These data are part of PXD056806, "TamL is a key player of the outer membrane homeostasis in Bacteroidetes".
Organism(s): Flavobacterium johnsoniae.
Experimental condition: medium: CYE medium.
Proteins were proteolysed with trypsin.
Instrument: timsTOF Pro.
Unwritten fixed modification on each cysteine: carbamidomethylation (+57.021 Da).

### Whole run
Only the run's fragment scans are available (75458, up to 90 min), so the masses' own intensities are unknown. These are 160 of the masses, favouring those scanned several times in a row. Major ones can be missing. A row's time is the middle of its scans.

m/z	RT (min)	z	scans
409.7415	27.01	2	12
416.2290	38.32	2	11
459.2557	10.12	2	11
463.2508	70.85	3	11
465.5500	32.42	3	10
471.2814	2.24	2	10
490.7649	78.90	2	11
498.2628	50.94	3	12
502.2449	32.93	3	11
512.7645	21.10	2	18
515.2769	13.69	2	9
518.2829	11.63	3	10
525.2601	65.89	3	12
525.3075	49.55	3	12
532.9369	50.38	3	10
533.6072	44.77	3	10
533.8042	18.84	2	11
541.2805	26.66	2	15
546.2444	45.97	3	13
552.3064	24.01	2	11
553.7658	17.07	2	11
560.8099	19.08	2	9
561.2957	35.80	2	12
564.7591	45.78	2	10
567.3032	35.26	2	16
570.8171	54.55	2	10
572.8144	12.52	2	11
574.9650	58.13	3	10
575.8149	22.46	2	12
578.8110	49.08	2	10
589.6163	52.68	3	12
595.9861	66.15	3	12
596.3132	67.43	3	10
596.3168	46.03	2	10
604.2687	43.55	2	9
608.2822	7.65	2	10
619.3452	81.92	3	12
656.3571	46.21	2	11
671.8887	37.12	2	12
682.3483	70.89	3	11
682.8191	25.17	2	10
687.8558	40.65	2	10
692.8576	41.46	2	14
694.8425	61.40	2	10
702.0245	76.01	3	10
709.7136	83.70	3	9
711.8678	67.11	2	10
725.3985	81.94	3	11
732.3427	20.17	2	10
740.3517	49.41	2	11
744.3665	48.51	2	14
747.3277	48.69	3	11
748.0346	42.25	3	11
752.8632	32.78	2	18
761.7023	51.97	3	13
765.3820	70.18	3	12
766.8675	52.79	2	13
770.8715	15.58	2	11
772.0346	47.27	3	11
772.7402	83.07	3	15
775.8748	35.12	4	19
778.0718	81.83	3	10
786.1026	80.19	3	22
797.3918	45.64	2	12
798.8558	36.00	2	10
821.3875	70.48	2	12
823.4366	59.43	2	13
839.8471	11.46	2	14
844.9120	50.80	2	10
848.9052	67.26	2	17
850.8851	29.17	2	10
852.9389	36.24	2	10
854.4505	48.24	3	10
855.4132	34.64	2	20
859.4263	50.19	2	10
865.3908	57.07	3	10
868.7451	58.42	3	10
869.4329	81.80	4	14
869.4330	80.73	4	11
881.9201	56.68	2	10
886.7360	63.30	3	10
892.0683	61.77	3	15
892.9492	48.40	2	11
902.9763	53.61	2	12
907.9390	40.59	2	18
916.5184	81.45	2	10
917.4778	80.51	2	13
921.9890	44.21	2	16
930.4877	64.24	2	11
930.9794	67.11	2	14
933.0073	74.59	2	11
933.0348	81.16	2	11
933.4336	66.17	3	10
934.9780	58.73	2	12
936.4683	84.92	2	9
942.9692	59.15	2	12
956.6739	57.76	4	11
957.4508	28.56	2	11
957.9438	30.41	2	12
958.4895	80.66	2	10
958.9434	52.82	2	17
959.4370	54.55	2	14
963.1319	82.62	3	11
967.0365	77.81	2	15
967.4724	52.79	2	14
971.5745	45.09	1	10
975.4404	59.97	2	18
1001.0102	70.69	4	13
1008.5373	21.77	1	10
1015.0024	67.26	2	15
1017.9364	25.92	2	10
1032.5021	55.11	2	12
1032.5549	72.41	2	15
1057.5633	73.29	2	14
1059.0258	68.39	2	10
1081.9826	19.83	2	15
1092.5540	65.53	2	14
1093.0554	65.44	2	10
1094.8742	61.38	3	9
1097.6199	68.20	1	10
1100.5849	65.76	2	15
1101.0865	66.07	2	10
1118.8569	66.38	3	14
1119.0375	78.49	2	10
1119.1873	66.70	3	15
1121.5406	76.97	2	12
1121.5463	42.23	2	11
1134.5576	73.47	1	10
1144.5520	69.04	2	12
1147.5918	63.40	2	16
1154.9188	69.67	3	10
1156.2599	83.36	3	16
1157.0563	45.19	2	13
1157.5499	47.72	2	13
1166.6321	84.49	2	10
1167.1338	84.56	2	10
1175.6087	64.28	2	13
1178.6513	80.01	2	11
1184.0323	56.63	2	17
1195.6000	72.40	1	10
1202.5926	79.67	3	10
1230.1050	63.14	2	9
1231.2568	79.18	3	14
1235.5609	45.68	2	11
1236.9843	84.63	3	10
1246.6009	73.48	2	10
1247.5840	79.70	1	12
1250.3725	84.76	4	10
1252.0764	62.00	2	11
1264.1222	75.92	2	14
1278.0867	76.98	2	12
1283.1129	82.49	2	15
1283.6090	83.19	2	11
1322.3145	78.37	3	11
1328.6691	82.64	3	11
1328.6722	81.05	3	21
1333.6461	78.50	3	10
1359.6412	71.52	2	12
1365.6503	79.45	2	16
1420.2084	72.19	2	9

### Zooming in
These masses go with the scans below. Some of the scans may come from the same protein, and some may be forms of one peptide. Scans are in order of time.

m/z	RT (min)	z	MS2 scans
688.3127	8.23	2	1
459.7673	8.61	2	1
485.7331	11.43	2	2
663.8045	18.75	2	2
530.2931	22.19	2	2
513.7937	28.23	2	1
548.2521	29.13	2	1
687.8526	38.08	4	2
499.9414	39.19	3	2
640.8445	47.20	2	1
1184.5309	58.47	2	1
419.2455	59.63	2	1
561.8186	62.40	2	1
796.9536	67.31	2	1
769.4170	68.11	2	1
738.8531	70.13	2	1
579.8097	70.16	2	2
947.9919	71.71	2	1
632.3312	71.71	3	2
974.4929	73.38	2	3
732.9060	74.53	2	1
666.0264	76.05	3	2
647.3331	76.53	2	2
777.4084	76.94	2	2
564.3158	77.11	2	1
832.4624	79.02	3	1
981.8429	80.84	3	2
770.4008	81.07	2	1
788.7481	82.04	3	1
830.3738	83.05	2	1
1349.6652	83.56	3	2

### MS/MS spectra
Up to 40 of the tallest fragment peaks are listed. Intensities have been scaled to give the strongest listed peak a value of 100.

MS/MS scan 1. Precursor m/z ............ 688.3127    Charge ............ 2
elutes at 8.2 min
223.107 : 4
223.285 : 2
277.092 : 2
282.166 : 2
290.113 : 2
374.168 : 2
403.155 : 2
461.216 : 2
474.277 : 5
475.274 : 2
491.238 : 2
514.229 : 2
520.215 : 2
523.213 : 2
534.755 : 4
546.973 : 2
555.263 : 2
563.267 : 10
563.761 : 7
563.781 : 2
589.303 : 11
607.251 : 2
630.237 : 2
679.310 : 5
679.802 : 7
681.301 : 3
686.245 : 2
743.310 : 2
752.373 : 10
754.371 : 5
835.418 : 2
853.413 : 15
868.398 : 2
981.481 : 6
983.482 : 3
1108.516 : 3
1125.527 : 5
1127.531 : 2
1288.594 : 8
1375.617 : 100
Ion assignments:
223.107,a2
290.113,b3-H2O
374.168,internal-GSQT
474.277,y4
491.238,y8++
523.213,b5
534.755,y9++
563.267,y10++
589.303,y5
679.310,parent-H2O++
679.802,parent-NH3++
752.373,y6
853.413,y7
981.481,y8
1125.527,y10
1288.594,y11
1375.617,parent
Leading candidate: SYGSQTYDNGRK
Certainty: very strong
Could also be: nothing close
From: beta-N-acetylhexosaminidase (Fjoh_4819, A5FAE4)

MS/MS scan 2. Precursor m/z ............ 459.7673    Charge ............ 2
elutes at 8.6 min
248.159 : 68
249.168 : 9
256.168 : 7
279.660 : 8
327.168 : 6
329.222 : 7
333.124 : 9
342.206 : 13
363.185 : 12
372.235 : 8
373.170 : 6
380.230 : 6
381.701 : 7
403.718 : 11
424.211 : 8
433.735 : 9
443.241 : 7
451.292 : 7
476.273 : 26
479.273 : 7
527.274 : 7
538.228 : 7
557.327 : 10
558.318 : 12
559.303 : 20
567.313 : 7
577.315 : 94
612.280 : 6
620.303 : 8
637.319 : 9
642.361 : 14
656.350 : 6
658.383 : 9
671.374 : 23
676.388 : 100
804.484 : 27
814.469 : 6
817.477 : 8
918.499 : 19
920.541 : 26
Ion assignments:
248.159,y2
363.185,y3
476.273,y4
559.303,y5-H2O
577.315,y5
658.383,y6-H2O
671.374,b6
676.388,y6
804.484,y7
Leading candidate: NKVTLDTK
Certainty: very strong
Could also be: nothing close
From: beta-N-acetylhexosaminidase (Fjoh_4819, A5FAE4)

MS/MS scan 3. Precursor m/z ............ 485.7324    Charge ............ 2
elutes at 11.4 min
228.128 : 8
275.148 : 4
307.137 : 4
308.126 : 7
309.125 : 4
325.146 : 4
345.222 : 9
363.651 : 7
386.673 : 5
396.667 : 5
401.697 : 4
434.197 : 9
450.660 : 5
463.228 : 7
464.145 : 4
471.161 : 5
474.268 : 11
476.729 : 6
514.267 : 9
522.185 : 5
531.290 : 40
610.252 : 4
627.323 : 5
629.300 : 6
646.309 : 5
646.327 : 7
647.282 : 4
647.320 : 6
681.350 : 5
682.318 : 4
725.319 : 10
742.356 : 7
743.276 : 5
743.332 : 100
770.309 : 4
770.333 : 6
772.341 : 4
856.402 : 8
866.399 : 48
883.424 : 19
Ion assignments: nothing assigned
Leading candidate: not identified

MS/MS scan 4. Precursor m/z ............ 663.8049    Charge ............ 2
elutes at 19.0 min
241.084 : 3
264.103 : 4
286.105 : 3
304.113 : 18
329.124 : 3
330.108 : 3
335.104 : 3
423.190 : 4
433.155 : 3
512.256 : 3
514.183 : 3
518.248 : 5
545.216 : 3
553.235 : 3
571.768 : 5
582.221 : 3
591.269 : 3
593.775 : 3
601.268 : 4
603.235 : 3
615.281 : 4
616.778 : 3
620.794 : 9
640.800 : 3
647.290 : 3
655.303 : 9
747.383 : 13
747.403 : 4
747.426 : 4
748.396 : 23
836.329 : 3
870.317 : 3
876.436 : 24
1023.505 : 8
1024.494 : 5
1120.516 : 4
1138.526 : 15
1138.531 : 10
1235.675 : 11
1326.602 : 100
Ion assignments:
286.105,b3-H2O
304.113,b3
512.256,y8++
655.303,parent-NH3++
747.383,y6
876.436,y7
1023.505,y8
1120.516,y9-H2O
1138.526,y9
1326.602,parent
Leading candidate: STDFEEDDIKK
Certainty: strong
Could also be: nothing close
From: Glutamine--tRNA ligase (Fjoh_1012, A5FL79)

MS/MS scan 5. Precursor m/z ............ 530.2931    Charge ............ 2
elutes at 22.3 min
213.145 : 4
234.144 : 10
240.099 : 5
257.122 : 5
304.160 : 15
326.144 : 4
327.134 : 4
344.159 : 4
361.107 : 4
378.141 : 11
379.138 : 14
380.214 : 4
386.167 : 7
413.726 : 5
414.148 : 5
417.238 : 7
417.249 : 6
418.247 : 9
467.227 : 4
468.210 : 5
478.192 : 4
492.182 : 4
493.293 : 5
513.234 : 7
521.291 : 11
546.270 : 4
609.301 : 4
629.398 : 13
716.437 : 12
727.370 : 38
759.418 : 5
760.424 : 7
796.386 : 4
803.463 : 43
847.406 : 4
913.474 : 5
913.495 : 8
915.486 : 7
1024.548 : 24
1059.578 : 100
Ion assignments:
240.099,b2-NH3
257.122,b2
304.160,y2
326.144,b3-H2O
327.134,b3-NH3
344.159,b3
417.249,y3
513.234,b5-NH3
521.291,parent-H2O++
629.398,y5
716.437,y6
803.463,y7
913.495,y8-H2O
1059.578,parent
Leading candidate: QQSSVIIER
Certainty: very strong
Could also be: nothing close
From: Regulator of protease activity HflC, stomatin/prohibitin superfamily (SAMN05444388_108186, A0A1M5RKL2)

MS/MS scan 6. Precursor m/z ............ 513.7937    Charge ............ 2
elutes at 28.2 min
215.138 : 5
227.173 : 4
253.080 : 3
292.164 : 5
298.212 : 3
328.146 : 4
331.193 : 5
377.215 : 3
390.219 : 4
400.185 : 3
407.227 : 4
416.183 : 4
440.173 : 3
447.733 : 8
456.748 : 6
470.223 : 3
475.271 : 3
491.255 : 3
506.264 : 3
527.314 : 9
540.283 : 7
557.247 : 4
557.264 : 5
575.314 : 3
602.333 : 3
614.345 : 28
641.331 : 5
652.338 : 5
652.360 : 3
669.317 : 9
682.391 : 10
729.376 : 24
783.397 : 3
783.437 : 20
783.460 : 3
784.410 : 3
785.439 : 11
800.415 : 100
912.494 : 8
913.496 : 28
Ion assignments:
227.173,b2
298.212,b3
331.193,y3
527.314,y5
614.345,y6
729.376,y7
783.397,y8-NH3
783.437,b8
800.415,y8
913.496,y9
Leading candidate: IIADSPVSPK
Certainty: very strong
Could also be: nothing close
From: beta-N-acetylhexosaminidase (Fjoh_4819, A5FAE4)

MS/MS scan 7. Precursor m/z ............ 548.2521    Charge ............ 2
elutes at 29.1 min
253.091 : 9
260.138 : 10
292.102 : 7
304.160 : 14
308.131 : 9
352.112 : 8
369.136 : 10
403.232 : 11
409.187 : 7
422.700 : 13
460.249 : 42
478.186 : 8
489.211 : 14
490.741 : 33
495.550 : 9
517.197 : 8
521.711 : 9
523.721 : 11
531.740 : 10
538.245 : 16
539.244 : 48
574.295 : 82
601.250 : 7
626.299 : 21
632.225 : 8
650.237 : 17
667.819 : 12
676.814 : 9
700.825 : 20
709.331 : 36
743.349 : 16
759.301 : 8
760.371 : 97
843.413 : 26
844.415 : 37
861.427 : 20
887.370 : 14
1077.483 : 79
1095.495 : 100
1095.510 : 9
Ion assignments:
460.249,y4
490.741,y8++
539.244,parent-H2O++
574.295,y5
1095.510,parent
Leading candidate: DYDKNDGLR
Certainty: very weak
Could also be: nothing close
From: Outer membrane receptor for ferrienterochelin and colicins (SAMN05444388_103233, A0A1M5KVT8), if the peptide is right

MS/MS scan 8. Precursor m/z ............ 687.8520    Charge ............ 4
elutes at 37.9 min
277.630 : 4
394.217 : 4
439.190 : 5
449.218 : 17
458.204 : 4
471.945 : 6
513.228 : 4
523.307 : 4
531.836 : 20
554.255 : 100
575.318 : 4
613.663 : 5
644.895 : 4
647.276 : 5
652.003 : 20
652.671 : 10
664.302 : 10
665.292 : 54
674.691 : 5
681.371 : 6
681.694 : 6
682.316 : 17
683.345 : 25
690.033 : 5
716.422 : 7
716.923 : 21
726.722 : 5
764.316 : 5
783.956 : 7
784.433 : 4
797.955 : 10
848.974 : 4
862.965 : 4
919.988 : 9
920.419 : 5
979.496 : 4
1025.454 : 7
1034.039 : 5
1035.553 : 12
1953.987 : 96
Ion assignments:
277.630,y5++
439.190,y4-H2O
449.218,internal-PDVH
513.228,y9++
531.836,b9++
554.255,y5
575.318,b15+++
613.663,b16+++
652.003,b17+++
664.302,y6-H2O
665.292,y6-NH3
682.316,y6
683.345,parent-H2O++++
716.422,b13++
797.955,b14++
919.988,b16++
1025.454,y9
1034.039,b18++
1953.987,b17
Leading candidate: KIEKPKPIQPQSGYEDDIQPDVHS
Certainty: strong
Could also be: nothing close
From: Regulator of protease activity HflC, stomatin/prohibitin superfamily (SAMN05444388_108186, A0A1M5RKL2)

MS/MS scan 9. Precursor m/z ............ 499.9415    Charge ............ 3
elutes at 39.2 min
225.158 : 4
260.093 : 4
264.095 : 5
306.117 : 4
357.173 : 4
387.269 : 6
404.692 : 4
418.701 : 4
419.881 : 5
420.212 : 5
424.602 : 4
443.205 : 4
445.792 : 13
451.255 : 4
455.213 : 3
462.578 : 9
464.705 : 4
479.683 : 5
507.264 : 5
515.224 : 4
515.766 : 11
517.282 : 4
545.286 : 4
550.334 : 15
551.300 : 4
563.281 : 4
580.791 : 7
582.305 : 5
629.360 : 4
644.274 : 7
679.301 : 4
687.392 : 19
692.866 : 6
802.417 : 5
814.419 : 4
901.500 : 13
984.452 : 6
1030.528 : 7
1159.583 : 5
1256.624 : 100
Ion assignments:
225.158,b2-NH3
387.269,y3
451.255,y7++
455.213,internal-PEEV
507.264,y8-NH3++
515.224,internal-VDHY
515.766,y8++
550.334,y4
687.392,y5
692.866,y11++
802.417,y6
901.500,y7
1030.528,y8
1159.583,y9
1256.624,y10
Leading candidate: IKPEEVDHYIVR
Certainty: very strong
Could also be: nothing close
From: Glucose-6-phosphate 1-dehydrogenase (zwf, A5FAH4)

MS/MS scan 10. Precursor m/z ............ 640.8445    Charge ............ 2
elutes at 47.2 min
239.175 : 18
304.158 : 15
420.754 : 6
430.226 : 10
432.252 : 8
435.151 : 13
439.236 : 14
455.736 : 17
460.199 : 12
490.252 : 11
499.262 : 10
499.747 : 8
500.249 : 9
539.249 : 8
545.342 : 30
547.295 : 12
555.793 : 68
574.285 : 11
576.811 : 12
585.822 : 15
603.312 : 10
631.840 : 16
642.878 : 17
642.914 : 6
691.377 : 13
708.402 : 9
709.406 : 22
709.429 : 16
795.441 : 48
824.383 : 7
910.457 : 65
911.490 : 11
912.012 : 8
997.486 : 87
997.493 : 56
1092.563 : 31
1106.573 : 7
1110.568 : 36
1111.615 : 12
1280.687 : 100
Ion assignments:
304.158,y2
432.252,y3
455.736,y7++
490.252,y8-H2O++
545.342,y4
555.793,y9++
631.840,parent-H2O++
691.377,y5-NH3
708.402,y5
795.441,y6
910.457,y7
997.493,y8
1092.563,y9-H2O
1106.573,b10
1110.568,y9
1280.687,parent
Leading candidate: GLLSDSYLKER
Certainty: very strong
Could also be: nothing close
From: Glutathione hydrolase proenzyme (Fjoh_4506, A5FBB1)

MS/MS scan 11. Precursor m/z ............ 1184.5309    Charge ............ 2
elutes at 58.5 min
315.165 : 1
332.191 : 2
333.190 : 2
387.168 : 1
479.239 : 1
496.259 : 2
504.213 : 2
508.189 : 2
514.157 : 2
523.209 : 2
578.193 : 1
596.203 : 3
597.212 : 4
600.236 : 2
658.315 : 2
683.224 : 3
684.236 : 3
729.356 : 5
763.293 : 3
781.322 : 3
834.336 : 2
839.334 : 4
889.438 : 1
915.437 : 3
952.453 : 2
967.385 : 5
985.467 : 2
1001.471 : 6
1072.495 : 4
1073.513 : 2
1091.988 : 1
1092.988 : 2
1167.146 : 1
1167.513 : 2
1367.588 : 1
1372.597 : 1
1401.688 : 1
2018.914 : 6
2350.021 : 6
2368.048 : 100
Ion assignments: nothing assigned
Leading candidate: no confident match
Seems to contain ions of: ADYNMSVGQSELASGQAYYNAK, charge 2, m/z 1184.02; its peaks: y3 332.191, y5 658.315, y6 729.356, b7 781.322, y9 1001.471

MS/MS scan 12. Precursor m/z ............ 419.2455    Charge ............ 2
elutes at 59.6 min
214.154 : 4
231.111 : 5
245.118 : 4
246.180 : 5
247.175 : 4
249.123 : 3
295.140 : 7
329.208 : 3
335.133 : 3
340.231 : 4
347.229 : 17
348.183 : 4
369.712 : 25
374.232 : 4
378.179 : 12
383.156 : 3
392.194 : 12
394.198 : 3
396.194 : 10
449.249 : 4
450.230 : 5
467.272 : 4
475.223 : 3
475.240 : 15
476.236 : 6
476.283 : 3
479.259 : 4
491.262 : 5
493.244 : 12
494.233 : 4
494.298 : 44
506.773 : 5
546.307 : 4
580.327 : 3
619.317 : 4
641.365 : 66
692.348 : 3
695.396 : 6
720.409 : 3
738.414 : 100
Ion assignments:
231.111,internal-FT-H2O
246.180,y2
249.123,internal-FT
347.229,y3
369.712,y6++
378.179,internal-FFT-H2O
392.194,internal-PFF
396.194,internal-FFT
476.283,y4-H2O
491.262,b4
493.244,internal-PFFT
494.298,y4
641.365,y5
720.409,y6-H2O
738.414,y6
Leading candidate: VPFFTVK
Certainty: very strong
Could also be: nothing close
From: Hypothetical lipoprotein (Fjoh_2993, A5FFK2)

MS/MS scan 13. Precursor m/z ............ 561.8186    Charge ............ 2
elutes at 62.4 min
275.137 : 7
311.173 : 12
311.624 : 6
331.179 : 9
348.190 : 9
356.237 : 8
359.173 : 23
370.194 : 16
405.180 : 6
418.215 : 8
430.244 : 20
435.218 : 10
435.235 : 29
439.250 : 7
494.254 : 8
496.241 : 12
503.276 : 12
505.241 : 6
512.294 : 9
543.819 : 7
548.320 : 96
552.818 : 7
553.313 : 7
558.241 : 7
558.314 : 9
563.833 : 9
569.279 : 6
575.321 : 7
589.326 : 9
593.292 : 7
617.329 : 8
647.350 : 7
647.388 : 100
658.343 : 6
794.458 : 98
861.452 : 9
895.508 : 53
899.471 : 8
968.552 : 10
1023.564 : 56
Ion assignments: nothing assigned
Leading candidate: none found

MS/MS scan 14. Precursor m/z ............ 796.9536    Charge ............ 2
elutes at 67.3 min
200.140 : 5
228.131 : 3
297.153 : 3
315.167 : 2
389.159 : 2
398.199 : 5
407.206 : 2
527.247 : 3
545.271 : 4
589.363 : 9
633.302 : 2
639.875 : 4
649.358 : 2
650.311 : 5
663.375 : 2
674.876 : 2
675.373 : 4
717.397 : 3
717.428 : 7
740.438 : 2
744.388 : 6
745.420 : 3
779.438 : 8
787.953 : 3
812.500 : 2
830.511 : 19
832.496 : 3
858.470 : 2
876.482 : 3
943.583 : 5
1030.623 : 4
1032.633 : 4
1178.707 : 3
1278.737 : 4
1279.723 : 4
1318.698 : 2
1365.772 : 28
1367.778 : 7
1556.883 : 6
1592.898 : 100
Ion assignments:
200.140,a2
228.131,b2
297.153,b3-H2O
315.167,b3
398.199,b4-H2O
545.271,b5-H2O
589.363,y5
639.875,y11++
650.311,b6
674.876,y12-NH3++
717.428,y6
787.953,parent-H2O++
812.500,y7-H2O
830.511,y7
858.470,b8-H2O
876.482,b8
943.583,y8
1030.623,y9
1278.737,y11
1318.698,b12
1365.772,y12
1592.898,parent
Leading candidate: NISTFSLLQNSLKK
Certainty: very strong
Could also be: nothing close
From: Glutamine--tRNA ligase (Fjoh_1012, A5FL79)

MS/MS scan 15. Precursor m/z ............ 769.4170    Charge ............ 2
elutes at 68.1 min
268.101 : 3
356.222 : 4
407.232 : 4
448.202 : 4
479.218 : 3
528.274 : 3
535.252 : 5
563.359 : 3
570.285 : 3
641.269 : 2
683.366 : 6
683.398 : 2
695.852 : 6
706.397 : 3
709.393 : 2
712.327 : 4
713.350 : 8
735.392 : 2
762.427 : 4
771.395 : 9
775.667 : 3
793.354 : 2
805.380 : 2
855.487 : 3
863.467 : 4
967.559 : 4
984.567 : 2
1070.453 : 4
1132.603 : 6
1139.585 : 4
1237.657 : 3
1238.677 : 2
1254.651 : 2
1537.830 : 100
Ion assignments:
407.232,y3
570.285,y4
683.366,y5
709.393,b6-NH3
1139.585,y9
1537.830,parent
Leading candidate: ERLDLVELYPYK
Certainty: strong
Could also be: nothing close
From: beta-N-acetylhexosaminidase (Fjoh_4819, A5FAE4)

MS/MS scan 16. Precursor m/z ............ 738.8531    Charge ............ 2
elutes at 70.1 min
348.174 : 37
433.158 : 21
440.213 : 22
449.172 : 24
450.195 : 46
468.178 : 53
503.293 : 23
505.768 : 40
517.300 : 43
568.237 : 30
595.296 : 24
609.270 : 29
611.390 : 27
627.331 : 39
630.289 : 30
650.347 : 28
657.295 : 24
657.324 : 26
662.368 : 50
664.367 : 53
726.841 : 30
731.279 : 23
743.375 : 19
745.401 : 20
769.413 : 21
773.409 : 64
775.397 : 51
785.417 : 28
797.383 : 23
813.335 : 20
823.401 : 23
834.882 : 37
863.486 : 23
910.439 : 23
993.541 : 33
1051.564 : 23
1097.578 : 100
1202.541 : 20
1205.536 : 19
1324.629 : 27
Ion assignments:
449.172,b4-H2O
505.768,y8++
517.300,y4
657.324,y11++
664.367,y5
775.397,y6-NH3
813.335,b7
1097.578,y9
1202.541,b10
Leading candidate: YSESFAQFLEQK
Certainty: very strong
Could also be: nothing close
From: Transporter, CPA2 family (SAMN05444388_102598, A0A1M6WLL9)

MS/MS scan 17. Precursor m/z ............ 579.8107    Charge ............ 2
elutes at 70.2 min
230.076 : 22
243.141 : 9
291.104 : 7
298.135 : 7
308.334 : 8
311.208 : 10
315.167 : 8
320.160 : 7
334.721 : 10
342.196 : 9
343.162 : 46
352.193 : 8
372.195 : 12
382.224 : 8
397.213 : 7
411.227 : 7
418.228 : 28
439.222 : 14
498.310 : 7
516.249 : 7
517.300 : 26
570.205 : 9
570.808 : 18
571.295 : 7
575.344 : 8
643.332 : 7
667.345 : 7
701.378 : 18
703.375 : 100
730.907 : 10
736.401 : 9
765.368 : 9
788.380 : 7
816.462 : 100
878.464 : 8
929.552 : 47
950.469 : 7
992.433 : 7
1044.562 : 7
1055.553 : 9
Ion assignments:
230.076,b2
315.167,a3
343.162,b3
352.193,y6++
418.228,y4
439.222,b4-NH3
498.310,internal-LWVV
517.300,y5
570.808,parent-H2O++
571.295,parent-NH3++
703.375,y6
816.462,y7
929.552,y8
1044.562,y9
Leading candidate: NDILWVVGDK
Certainty: moderate
Could also be: NDIIWVVGDK - very weak
From: Transporter, CPA2 family (SAMN05444388_102598, A0A1M6WLL9)

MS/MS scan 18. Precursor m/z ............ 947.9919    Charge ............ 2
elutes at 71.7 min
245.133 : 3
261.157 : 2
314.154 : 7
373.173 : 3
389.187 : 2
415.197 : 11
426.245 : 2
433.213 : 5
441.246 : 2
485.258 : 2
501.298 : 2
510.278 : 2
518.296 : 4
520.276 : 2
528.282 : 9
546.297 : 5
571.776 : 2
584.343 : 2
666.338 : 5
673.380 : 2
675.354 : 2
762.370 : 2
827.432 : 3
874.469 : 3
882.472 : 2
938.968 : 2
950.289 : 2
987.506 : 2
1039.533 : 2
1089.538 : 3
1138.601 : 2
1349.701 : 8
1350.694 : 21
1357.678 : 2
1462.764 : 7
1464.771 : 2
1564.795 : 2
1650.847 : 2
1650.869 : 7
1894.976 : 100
Ion assignments:
245.133,b2
261.157,y2
314.154,b3-H2O
415.197,b4-H2O
433.213,b4
520.276,y8++
528.282,b5-H2O
546.297,b5
666.338,y11-H2O++
675.354,y11++
882.472,y15++
938.968,parent-H2O++
987.506,b9
1039.533,y8
1138.601,y9
1349.701,y11
1462.764,y12
1650.847,y14
1894.976,parent
Leading candidate: MISTLPNVMQLYDKNK
Certainty: very strong
Could also be: nothing close
From: beta-N-acetylhexosaminidase (Fjoh_4819, A5FAE4)

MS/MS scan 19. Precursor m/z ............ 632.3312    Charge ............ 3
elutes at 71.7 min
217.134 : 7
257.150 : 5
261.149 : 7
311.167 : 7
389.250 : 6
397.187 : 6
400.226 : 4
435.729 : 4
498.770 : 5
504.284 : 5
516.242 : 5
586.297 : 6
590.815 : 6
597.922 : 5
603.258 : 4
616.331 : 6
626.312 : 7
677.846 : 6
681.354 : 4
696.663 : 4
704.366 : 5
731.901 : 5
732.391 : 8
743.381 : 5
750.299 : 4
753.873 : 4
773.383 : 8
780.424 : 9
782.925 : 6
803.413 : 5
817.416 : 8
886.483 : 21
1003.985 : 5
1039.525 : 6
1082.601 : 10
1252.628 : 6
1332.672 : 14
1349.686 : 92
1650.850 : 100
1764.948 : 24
Same neutral mass as scan 18, at another charge and at about the same time. Shared peaks include scan 18's y8, y11 and y14.
Ion assignments:
217.134,a2
389.250,y3
780.424,y6
817.416,y14-NH3++
1039.525,y8
1252.628,y10
1332.672,y11-NH3
1349.686,y11
1650.850,y14
Leading candidate: MISTLPNVMQLYDKNK
Certainty: very strong
Could also be: nothing close
From: beta-N-acetylhexosaminidase (Fjoh_4819, A5FAE4)

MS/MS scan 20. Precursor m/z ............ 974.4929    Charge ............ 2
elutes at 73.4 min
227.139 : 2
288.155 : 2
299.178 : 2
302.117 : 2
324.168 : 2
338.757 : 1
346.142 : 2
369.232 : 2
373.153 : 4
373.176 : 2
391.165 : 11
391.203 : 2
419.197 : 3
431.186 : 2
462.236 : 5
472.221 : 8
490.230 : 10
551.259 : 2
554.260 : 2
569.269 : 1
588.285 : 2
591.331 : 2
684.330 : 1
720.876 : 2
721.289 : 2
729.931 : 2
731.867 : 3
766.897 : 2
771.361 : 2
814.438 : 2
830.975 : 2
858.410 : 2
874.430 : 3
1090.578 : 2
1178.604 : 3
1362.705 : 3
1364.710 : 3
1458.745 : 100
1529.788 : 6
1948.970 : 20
Ion assignments:
288.155,b3
391.165,internal-TSMA
391.203,a4
419.197,b4
462.236,a5
472.221,b5-H2O
490.230,b5
569.269,b6-H2O
684.330,b7
720.876,y14-H2O++
771.361,b8
858.410,b9
874.430,y17++
1090.578,y10
1458.745,y14
1529.788,y15
Leading candidate: VTSMAPPSSGGICLAQIMK
Certainty: strong
Could also be: nothing close
From: Glutathione hydrolase proenzyme (Fjoh_4506, A5FBB1)

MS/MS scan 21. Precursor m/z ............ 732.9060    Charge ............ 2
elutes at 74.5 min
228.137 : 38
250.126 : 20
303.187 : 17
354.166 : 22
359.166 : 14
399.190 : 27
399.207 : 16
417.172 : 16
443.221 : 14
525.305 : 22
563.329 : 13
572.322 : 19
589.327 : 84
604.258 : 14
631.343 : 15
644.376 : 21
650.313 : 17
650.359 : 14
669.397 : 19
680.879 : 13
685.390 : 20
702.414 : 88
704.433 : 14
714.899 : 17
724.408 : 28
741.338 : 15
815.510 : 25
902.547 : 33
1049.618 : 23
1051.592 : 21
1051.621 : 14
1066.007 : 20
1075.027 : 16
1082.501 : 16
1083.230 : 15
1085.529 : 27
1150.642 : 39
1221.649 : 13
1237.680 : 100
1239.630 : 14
Against scan 14, the neutral mass is about 128.10 Da lighter. The peaks in common include scan 14's b2 and b6. Moved by the same mass: that scan's y6 to 589.327 (y5 here), y7 to 702.414 (y6 here), y9 to 902.547 (y8 here), y11 to 1150.642 (y10 here), y12 to 1237.680 (y11 here).
Ion assignments:
228.137,b2
399.190,b4-NH3
525.305,y9++
589.327,y5
650.313,b6
685.390,y6-NH3
702.414,y6
815.510,y7
902.547,y8
1049.618,y9
1150.642,y10
1237.680,y11
Leading candidate: NISTFSLLQNSLK
Certainty: very strong
Could also be: nothing close
From: Glutamine--tRNA ligase (Fjoh_1012, A5FL79)

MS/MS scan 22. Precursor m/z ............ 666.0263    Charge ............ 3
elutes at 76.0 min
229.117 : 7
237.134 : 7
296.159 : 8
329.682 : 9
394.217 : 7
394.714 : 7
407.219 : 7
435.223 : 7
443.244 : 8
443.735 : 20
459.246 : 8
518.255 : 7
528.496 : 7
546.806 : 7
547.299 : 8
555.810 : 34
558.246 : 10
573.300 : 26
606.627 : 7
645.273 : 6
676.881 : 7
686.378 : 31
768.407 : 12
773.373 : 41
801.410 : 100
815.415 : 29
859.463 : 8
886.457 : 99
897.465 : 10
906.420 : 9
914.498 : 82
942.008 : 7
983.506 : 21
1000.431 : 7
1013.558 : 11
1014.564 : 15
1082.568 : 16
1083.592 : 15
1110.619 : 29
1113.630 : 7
Ion assignments:
229.117,internal-LD
237.134,internal-VH
435.223,b8-NH3++
443.735,b8++
546.806,y10-H2O++
547.299,y10-NH3++
555.810,y10++
573.300,y5
686.378,y6
801.410,y7
815.415,b7
886.457,b8
897.465,y8-NH3
914.498,y8
942.008,y17++
983.506,b9
1013.558,y9
1082.568,b10
1110.619,y10
Leading candidate: IGVHFNFAPVLDINTNPK
Certainty: strong
Could also be: nothing close
From: beta-N-acetylhexosaminidase (Fjoh_4819, A5FAE4)

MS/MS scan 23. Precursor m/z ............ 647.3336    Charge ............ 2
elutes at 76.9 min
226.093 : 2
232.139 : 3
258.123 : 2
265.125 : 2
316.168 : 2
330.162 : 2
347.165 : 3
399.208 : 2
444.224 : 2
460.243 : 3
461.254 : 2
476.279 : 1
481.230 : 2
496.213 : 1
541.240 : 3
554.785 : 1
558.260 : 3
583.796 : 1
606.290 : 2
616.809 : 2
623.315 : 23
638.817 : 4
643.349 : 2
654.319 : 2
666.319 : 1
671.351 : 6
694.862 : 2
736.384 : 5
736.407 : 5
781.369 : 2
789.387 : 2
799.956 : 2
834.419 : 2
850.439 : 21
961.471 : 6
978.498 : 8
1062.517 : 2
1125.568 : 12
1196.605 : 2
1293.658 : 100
Ion assignments:
232.139,y2
316.168,b3
347.165,y3
444.224,b4
460.243,y4
541.240,b5-NH3
554.785,y9-NH3++
558.260,b5
606.290,y5-NH3
623.315,y5
638.817,parent-NH3++
654.319,b6-NH3
671.351,b6
736.407,y6
834.419,b7
850.439,y7
961.471,y8-NH3
978.498,y8
1062.517,b9
1125.568,y9
1196.605,y10
1293.658,parent
Leading candidate: PAFQNLYLDGR
Certainty: very strong
Could also be: nothing close
From: Glucose-6-phosphate 1-dehydrogenase (zwf, A5FAH4)

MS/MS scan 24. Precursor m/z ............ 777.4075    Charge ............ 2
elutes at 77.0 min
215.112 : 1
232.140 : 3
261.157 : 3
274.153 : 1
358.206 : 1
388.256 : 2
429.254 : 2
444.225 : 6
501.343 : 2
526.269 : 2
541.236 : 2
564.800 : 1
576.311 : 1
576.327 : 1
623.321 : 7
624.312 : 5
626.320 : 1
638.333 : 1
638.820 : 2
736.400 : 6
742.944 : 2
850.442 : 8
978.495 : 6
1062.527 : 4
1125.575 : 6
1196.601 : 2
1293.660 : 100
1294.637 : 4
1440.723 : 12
Compared with scan 23, the neutral mass is about 260.15 Da heavier. Recurring here: that scan's y2, y5, y6, y7, y8, y9 and y10. Shifted by that mass: that scan's b3 to 576.311 (b5 here).
Ion assignments:
215.112,y2-NH3
232.140,y2
261.157,b2
358.206,b3
429.254,b4
444.225,internal-PAFQ
576.311,b5
623.321,y5
638.333,y11-H2O++
638.820,y11-NH3++
736.400,y6
850.442,y7
978.495,y8
1125.575,y9
1196.601,y10
1293.660,y11
1440.723,y12
Leading candidate: LFPAFQNLYLDGR
Certainty: very strong
Could also be: nothing close
From: Glucose-6-phosphate 1-dehydrogenase (zwf, A5FAH4)

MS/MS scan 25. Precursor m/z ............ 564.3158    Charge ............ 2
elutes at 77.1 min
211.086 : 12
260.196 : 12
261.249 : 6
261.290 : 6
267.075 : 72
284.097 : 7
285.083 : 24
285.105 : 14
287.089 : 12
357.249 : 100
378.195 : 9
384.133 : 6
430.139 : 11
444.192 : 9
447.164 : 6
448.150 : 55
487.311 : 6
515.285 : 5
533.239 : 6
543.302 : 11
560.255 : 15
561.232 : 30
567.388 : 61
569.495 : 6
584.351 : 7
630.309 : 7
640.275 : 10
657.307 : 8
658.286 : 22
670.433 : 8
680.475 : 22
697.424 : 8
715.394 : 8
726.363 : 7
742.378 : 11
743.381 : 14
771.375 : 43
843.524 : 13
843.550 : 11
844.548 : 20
Ion assignments:
357.249,y3
640.275,b5-H2O
658.286,b5
743.381,a6
771.375,b6
Leading candidate: (ac)-MENQILIPK
Certainty: weak
Could also be: nothing close
From: TIGR02453 family protein (SAMN05444388_10862, A0A1M5RA57), if the peptide is right

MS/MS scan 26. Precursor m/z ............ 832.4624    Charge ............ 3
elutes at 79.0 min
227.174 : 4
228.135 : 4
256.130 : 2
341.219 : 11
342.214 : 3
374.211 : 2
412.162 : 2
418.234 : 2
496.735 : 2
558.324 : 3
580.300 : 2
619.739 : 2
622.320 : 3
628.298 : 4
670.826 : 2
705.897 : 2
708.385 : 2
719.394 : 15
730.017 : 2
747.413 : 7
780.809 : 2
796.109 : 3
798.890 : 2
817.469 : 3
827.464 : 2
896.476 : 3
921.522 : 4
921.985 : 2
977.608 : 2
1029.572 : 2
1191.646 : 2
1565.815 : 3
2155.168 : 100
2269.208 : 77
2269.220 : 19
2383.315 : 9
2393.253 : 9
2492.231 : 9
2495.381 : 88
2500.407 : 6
Ion assignments:
227.174,b2
228.135,internal-LN
341.219,b3
418.234,y4
708.385,y12++
921.522,y16++
1029.572,y18++
1191.646,y21++
2155.168,y19
2269.208,y20
2495.381,parent
Leading candidate: ILNPESSLILEKNDILWVVGDK
Certainty: strong
Could also be: nothing close
From: Transporter, CPA2 family (SAMN05444388_102598, A0A1M6WLL9)

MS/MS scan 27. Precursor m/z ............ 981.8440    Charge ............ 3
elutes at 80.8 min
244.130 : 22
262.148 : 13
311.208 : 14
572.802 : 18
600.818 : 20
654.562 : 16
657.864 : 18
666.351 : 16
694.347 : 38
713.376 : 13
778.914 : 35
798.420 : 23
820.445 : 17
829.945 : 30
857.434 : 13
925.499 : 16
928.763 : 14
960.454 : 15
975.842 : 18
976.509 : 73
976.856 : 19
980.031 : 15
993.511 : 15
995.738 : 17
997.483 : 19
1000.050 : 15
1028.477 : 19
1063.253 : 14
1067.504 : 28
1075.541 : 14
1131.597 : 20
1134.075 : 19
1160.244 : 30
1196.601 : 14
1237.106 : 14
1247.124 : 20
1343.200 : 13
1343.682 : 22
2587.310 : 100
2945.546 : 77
Ion assignments:
244.130,internal-GSV
262.148,y2
572.802,b11++
666.351,y5
694.347,y11++
778.914,b15++
820.445,b16-H2O++
975.842,parent-H2O+++
993.511,b19++
1237.106,y21-NH3++
1343.682,y23++
2587.310,y22
Leading candidate: IGSVPVLEPHDIVAETLNTYEYLQSR
Certainty: strong
Could also be: nothing close
From: histidine kinase (SAMN05444388_101338, A0A1M5GBE1)

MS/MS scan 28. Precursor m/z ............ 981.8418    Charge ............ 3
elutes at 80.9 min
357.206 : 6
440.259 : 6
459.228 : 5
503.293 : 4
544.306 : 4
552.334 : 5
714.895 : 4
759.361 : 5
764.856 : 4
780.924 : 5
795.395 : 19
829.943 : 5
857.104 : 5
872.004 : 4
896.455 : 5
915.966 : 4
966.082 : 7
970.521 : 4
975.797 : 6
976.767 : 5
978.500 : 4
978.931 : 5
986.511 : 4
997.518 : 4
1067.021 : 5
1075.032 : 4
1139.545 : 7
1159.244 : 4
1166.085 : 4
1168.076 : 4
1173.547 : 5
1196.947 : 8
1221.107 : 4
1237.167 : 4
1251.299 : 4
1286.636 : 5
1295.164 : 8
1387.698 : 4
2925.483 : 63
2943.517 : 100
Ion assignments:
357.206,b4
503.293,y4
795.395,y6
1075.032,y18++
1139.545,y19++
1173.547,y9
1221.107,b22++
1286.636,y10
1387.698,y11
Leading candidate: IGSVPVLEPHDIVAETLNTYEYLQSR
Certainty: strong
Could also be: nothing close
From: histidine kinase (SAMN05444388_101338, A0A1M5GBE1)

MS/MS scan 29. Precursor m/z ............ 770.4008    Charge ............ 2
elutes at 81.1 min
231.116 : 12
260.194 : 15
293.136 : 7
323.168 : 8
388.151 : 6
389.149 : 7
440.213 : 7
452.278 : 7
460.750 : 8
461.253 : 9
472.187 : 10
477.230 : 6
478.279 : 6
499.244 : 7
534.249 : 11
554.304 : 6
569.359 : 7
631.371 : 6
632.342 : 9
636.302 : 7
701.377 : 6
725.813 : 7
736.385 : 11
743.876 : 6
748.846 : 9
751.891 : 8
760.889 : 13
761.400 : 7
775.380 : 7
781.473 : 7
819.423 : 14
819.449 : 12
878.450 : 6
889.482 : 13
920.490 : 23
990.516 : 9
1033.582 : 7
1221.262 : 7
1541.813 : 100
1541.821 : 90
Ion assignments:
260.194,y2
388.151,b3-NH3
460.750,y7++
461.253,y7++ isotope
632.342,y10-H2O++
760.889,parent-H2O++
761.400,parent-NH3++
819.449,y6
920.490,y7
1033.582,y8
Leading candidate: QEFTLTEMLWLK picked at isotope +1
Certainty: moderate
Could also be: nothing close
From: beta-N-acetylhexosaminidase (Fjoh_4819, A5FAE4), if the peptide is right

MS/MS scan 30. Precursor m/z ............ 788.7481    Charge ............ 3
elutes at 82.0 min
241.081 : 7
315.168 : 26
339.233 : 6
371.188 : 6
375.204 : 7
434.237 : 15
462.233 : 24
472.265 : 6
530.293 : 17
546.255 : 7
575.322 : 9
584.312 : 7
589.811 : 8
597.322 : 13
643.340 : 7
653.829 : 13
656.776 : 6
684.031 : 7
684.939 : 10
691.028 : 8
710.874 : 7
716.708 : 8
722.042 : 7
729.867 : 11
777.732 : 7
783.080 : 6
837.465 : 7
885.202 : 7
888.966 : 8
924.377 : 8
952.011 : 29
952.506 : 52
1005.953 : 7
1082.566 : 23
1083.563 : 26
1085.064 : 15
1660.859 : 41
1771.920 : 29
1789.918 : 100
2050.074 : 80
Ion assignments:
315.168,b3
375.204,internal-LNF
462.233,b4
575.322,b5
653.829,y12++
684.031,y18+++
722.042,y19+++
783.080,parent-NH3+++
952.011,y17++
952.506,y17++ isotope
1082.566,y19++
1660.859,y15
1771.920,y16-H2O
1789.918,y16
2050.074,y18
Leading candidate: SLNFIEQIIEEDVKSGLSNTK
Certainty: strong
Could also be: nothing close
From: Glutamine--tRNA ligase (Fjoh_1012, A5FL79)

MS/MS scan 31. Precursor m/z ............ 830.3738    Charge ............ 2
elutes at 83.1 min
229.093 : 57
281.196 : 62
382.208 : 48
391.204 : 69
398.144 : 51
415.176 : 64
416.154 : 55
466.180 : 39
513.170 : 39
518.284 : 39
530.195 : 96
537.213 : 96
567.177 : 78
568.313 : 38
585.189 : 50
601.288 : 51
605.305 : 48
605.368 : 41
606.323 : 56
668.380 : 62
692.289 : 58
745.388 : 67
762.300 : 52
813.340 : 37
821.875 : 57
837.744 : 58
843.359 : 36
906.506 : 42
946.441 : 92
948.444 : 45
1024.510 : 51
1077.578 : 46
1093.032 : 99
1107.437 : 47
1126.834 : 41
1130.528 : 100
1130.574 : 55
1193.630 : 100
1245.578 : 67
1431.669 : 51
Ion assignments:
229.093,b2
398.144,b3-NH3
415.176,b3
513.170,b4-NH3
530.195,b4
821.875,parent-NH3++
946.441,y7
1130.574,y9
1245.578,y10
1431.669,y11
Leading candidate: NNWDAIFDFFNEK
Certainty: strong
Could also be: nothing close
From: DUF4268 domain-containing protein (SAMN05444388_105140, A0A1M5NWN5)

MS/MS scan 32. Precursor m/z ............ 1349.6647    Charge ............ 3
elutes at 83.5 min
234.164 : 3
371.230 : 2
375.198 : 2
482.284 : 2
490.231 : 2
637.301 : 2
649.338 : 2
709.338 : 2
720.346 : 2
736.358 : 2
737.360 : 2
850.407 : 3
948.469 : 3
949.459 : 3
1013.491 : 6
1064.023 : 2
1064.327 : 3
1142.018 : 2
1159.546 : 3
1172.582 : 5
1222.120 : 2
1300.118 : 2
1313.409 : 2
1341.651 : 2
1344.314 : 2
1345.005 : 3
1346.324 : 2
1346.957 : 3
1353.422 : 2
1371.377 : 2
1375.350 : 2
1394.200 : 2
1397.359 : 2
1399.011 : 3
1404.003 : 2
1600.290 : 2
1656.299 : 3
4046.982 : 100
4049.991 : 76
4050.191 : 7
Ion assignments:
375.198,b3
490.231,b4
637.301,b5
736.358,b6
850.407,b7
948.469,y16++
1172.582,y20++
1656.299,y29++
4046.982,parent
Leading candidate: NFLDFVNPNSLEIVTGYVEPSLSTAQNEDKFQFQR
Certainty: weak
Could also be: nothing close
From: Glutamine--tRNA ligase (Fjoh_1012, A5FL79), if the peptide is right

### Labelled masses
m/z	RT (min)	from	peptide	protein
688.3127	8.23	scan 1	SYGSQTYDNGRK	beta-N-acetylhexosaminidase (A5FAE4)
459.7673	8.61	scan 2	NKVTLDTK	beta-N-acetylhexosaminidase (A5FAE4)
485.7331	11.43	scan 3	unknown	-
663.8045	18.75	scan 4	STDFEEDDIKK	Glutamine--tRNA ligase (A5FL79)
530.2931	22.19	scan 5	QQSSVIIER	Regulator of protease activity HflC, stomatin/prohibitin superfamily (A0A1M5RKL2)
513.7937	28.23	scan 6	IIADSPVSPK	beta-N-acetylhexosaminidase (A5FAE4)
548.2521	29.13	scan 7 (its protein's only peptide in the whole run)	DYDKNDGLR (only a guess)	Outer membrane receptor for ferrienterochelin and colicins (A0A1M5KVT8), if the peptide is right (rests on one peptide)
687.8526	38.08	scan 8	KIEKPKPIQPQSGYEDDIQPDVHS	Regulator of protease activity HflC, stomatin/prohibitin superfamily (A0A1M5RKL2)
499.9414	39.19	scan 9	IKPEEVDHYIVR	zwf
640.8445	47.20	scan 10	GLLSDSYLKER	Glutathione hydrolase proenzyme (A5FBB1)
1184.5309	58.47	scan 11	unknown	-
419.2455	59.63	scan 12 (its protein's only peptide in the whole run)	VPFFTVK	Hypothetical lipoprotein (A5FFK2) (rests on one peptide)
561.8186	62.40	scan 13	unknown	-
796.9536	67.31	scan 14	NISTFSLLQNSLKK	Glutamine--tRNA ligase (A5FL79)
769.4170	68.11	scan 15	ERLDLVELYPYK	beta-N-acetylhexosaminidase (A5FAE4)
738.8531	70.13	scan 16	YSESFAQFLEQK	Transporter, CPA2 family (A0A1M6WLL9)
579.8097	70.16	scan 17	NDILWVVGDK (I or L uncertain)	Transporter, CPA2 family (A0A1M6WLL9)
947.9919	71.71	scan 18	MISTLPNVMQLYDKNK	beta-N-acetylhexosaminidase (A5FAE4)
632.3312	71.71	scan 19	MISTLPNVMQLYDKNK	beta-N-acetylhexosaminidase (A5FAE4)
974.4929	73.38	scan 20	VTSMAPPSSGGICLAQIMK	Glutathione hydrolase proenzyme (A5FBB1)
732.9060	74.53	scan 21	NISTFSLLQNSLK	Glutamine--tRNA ligase (A5FL79)
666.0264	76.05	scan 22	IGVHFNFAPVLDINTNPK	beta-N-acetylhexosaminidase (A5FAE4)
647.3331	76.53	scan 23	PAFQNLYLDGR	zwf
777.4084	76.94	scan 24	LFPAFQNLYLDGR	zwf
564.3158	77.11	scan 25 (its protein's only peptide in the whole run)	(ac)-MENQILIPK (uncertain)	TIGR02453 family protein (A0A1M5RA57), if the peptide is right (rests on one peptide)
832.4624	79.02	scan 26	ILNPESSLILEKNDILWVVGDK	Transporter, CPA2 family (A0A1M6WLL9)
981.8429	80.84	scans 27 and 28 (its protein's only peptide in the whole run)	IGSVPVLEPHDIVAETLNTYEYLQSR	histidine kinase (A0A1M5GBE1) (rests on one peptide)
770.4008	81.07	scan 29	QEFTLTEMLWLK picked at isotope +1 (uncertain)	beta-N-acetylhexosaminidase (A5FAE4), if the peptide is right
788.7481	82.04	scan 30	SLNFIEQIIEEDVKSGLSNTK	Glutamine--tRNA ligase (A5FL79)
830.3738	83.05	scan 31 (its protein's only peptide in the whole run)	NNWDAIFDFFNEK	DUF4268 domain-containing protein (A0A1M5NWN5) (rests on one peptide)
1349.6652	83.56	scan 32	NFLDFVNPNSLEIVTGYVEPSLSTAQNEDKFQFQR (uncertain)	Glutamine--tRNA ligase (A5FL79), if the peptide is right

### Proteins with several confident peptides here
- Scans 1, 2, 6, 15, 18, 19 and 22: 6 peptides of beta-N-acetylhexosaminidase (Fjoh_4819, A5FAE4). These scans cover residues 184-201, 262-273, 646-657, 672-693 and 772-781 of its 997 residues. Scan 29 may belong here too.
- Scans 4, 14, 21 and 30: 4 peptides of Glutamine--tRNA ligase (Fjoh_1012, A5FL79). These scans cover residues 7-27, 597-610 and 633-643 of its 705 residues. Scan 32 may belong here too.
- Scans 5 and 8: 2 peptides of Regulator of protease activity HflC, stomatin/prohibitin superfamily (SAMN05444388_108186, A0A1M5RKL2). These scans cover residues 25-33 and 304-327 of its 327 residues.
- Scans 9, 23 and 24: 3 peptides of Glucose-6-phosphate 1-dehydrogenase (zwf, A5FAH4). These scans cover residues 26-38 and 283-294 of its 509 residues.
- Scans 10 and 20: 2 peptides of Glutathione hydrolase proenzyme (Fjoh_4506, A5FBB1). These scans cover residues 265-283 and 331-341 of its 560 residues.
- Scans 16, 17 and 26: 3 peptides of Transporter, CPA2 family (SAMN05444388_102598, A0A1M6WLL9). These scans cover residues 390-401 and 714-735 of its 745 residues.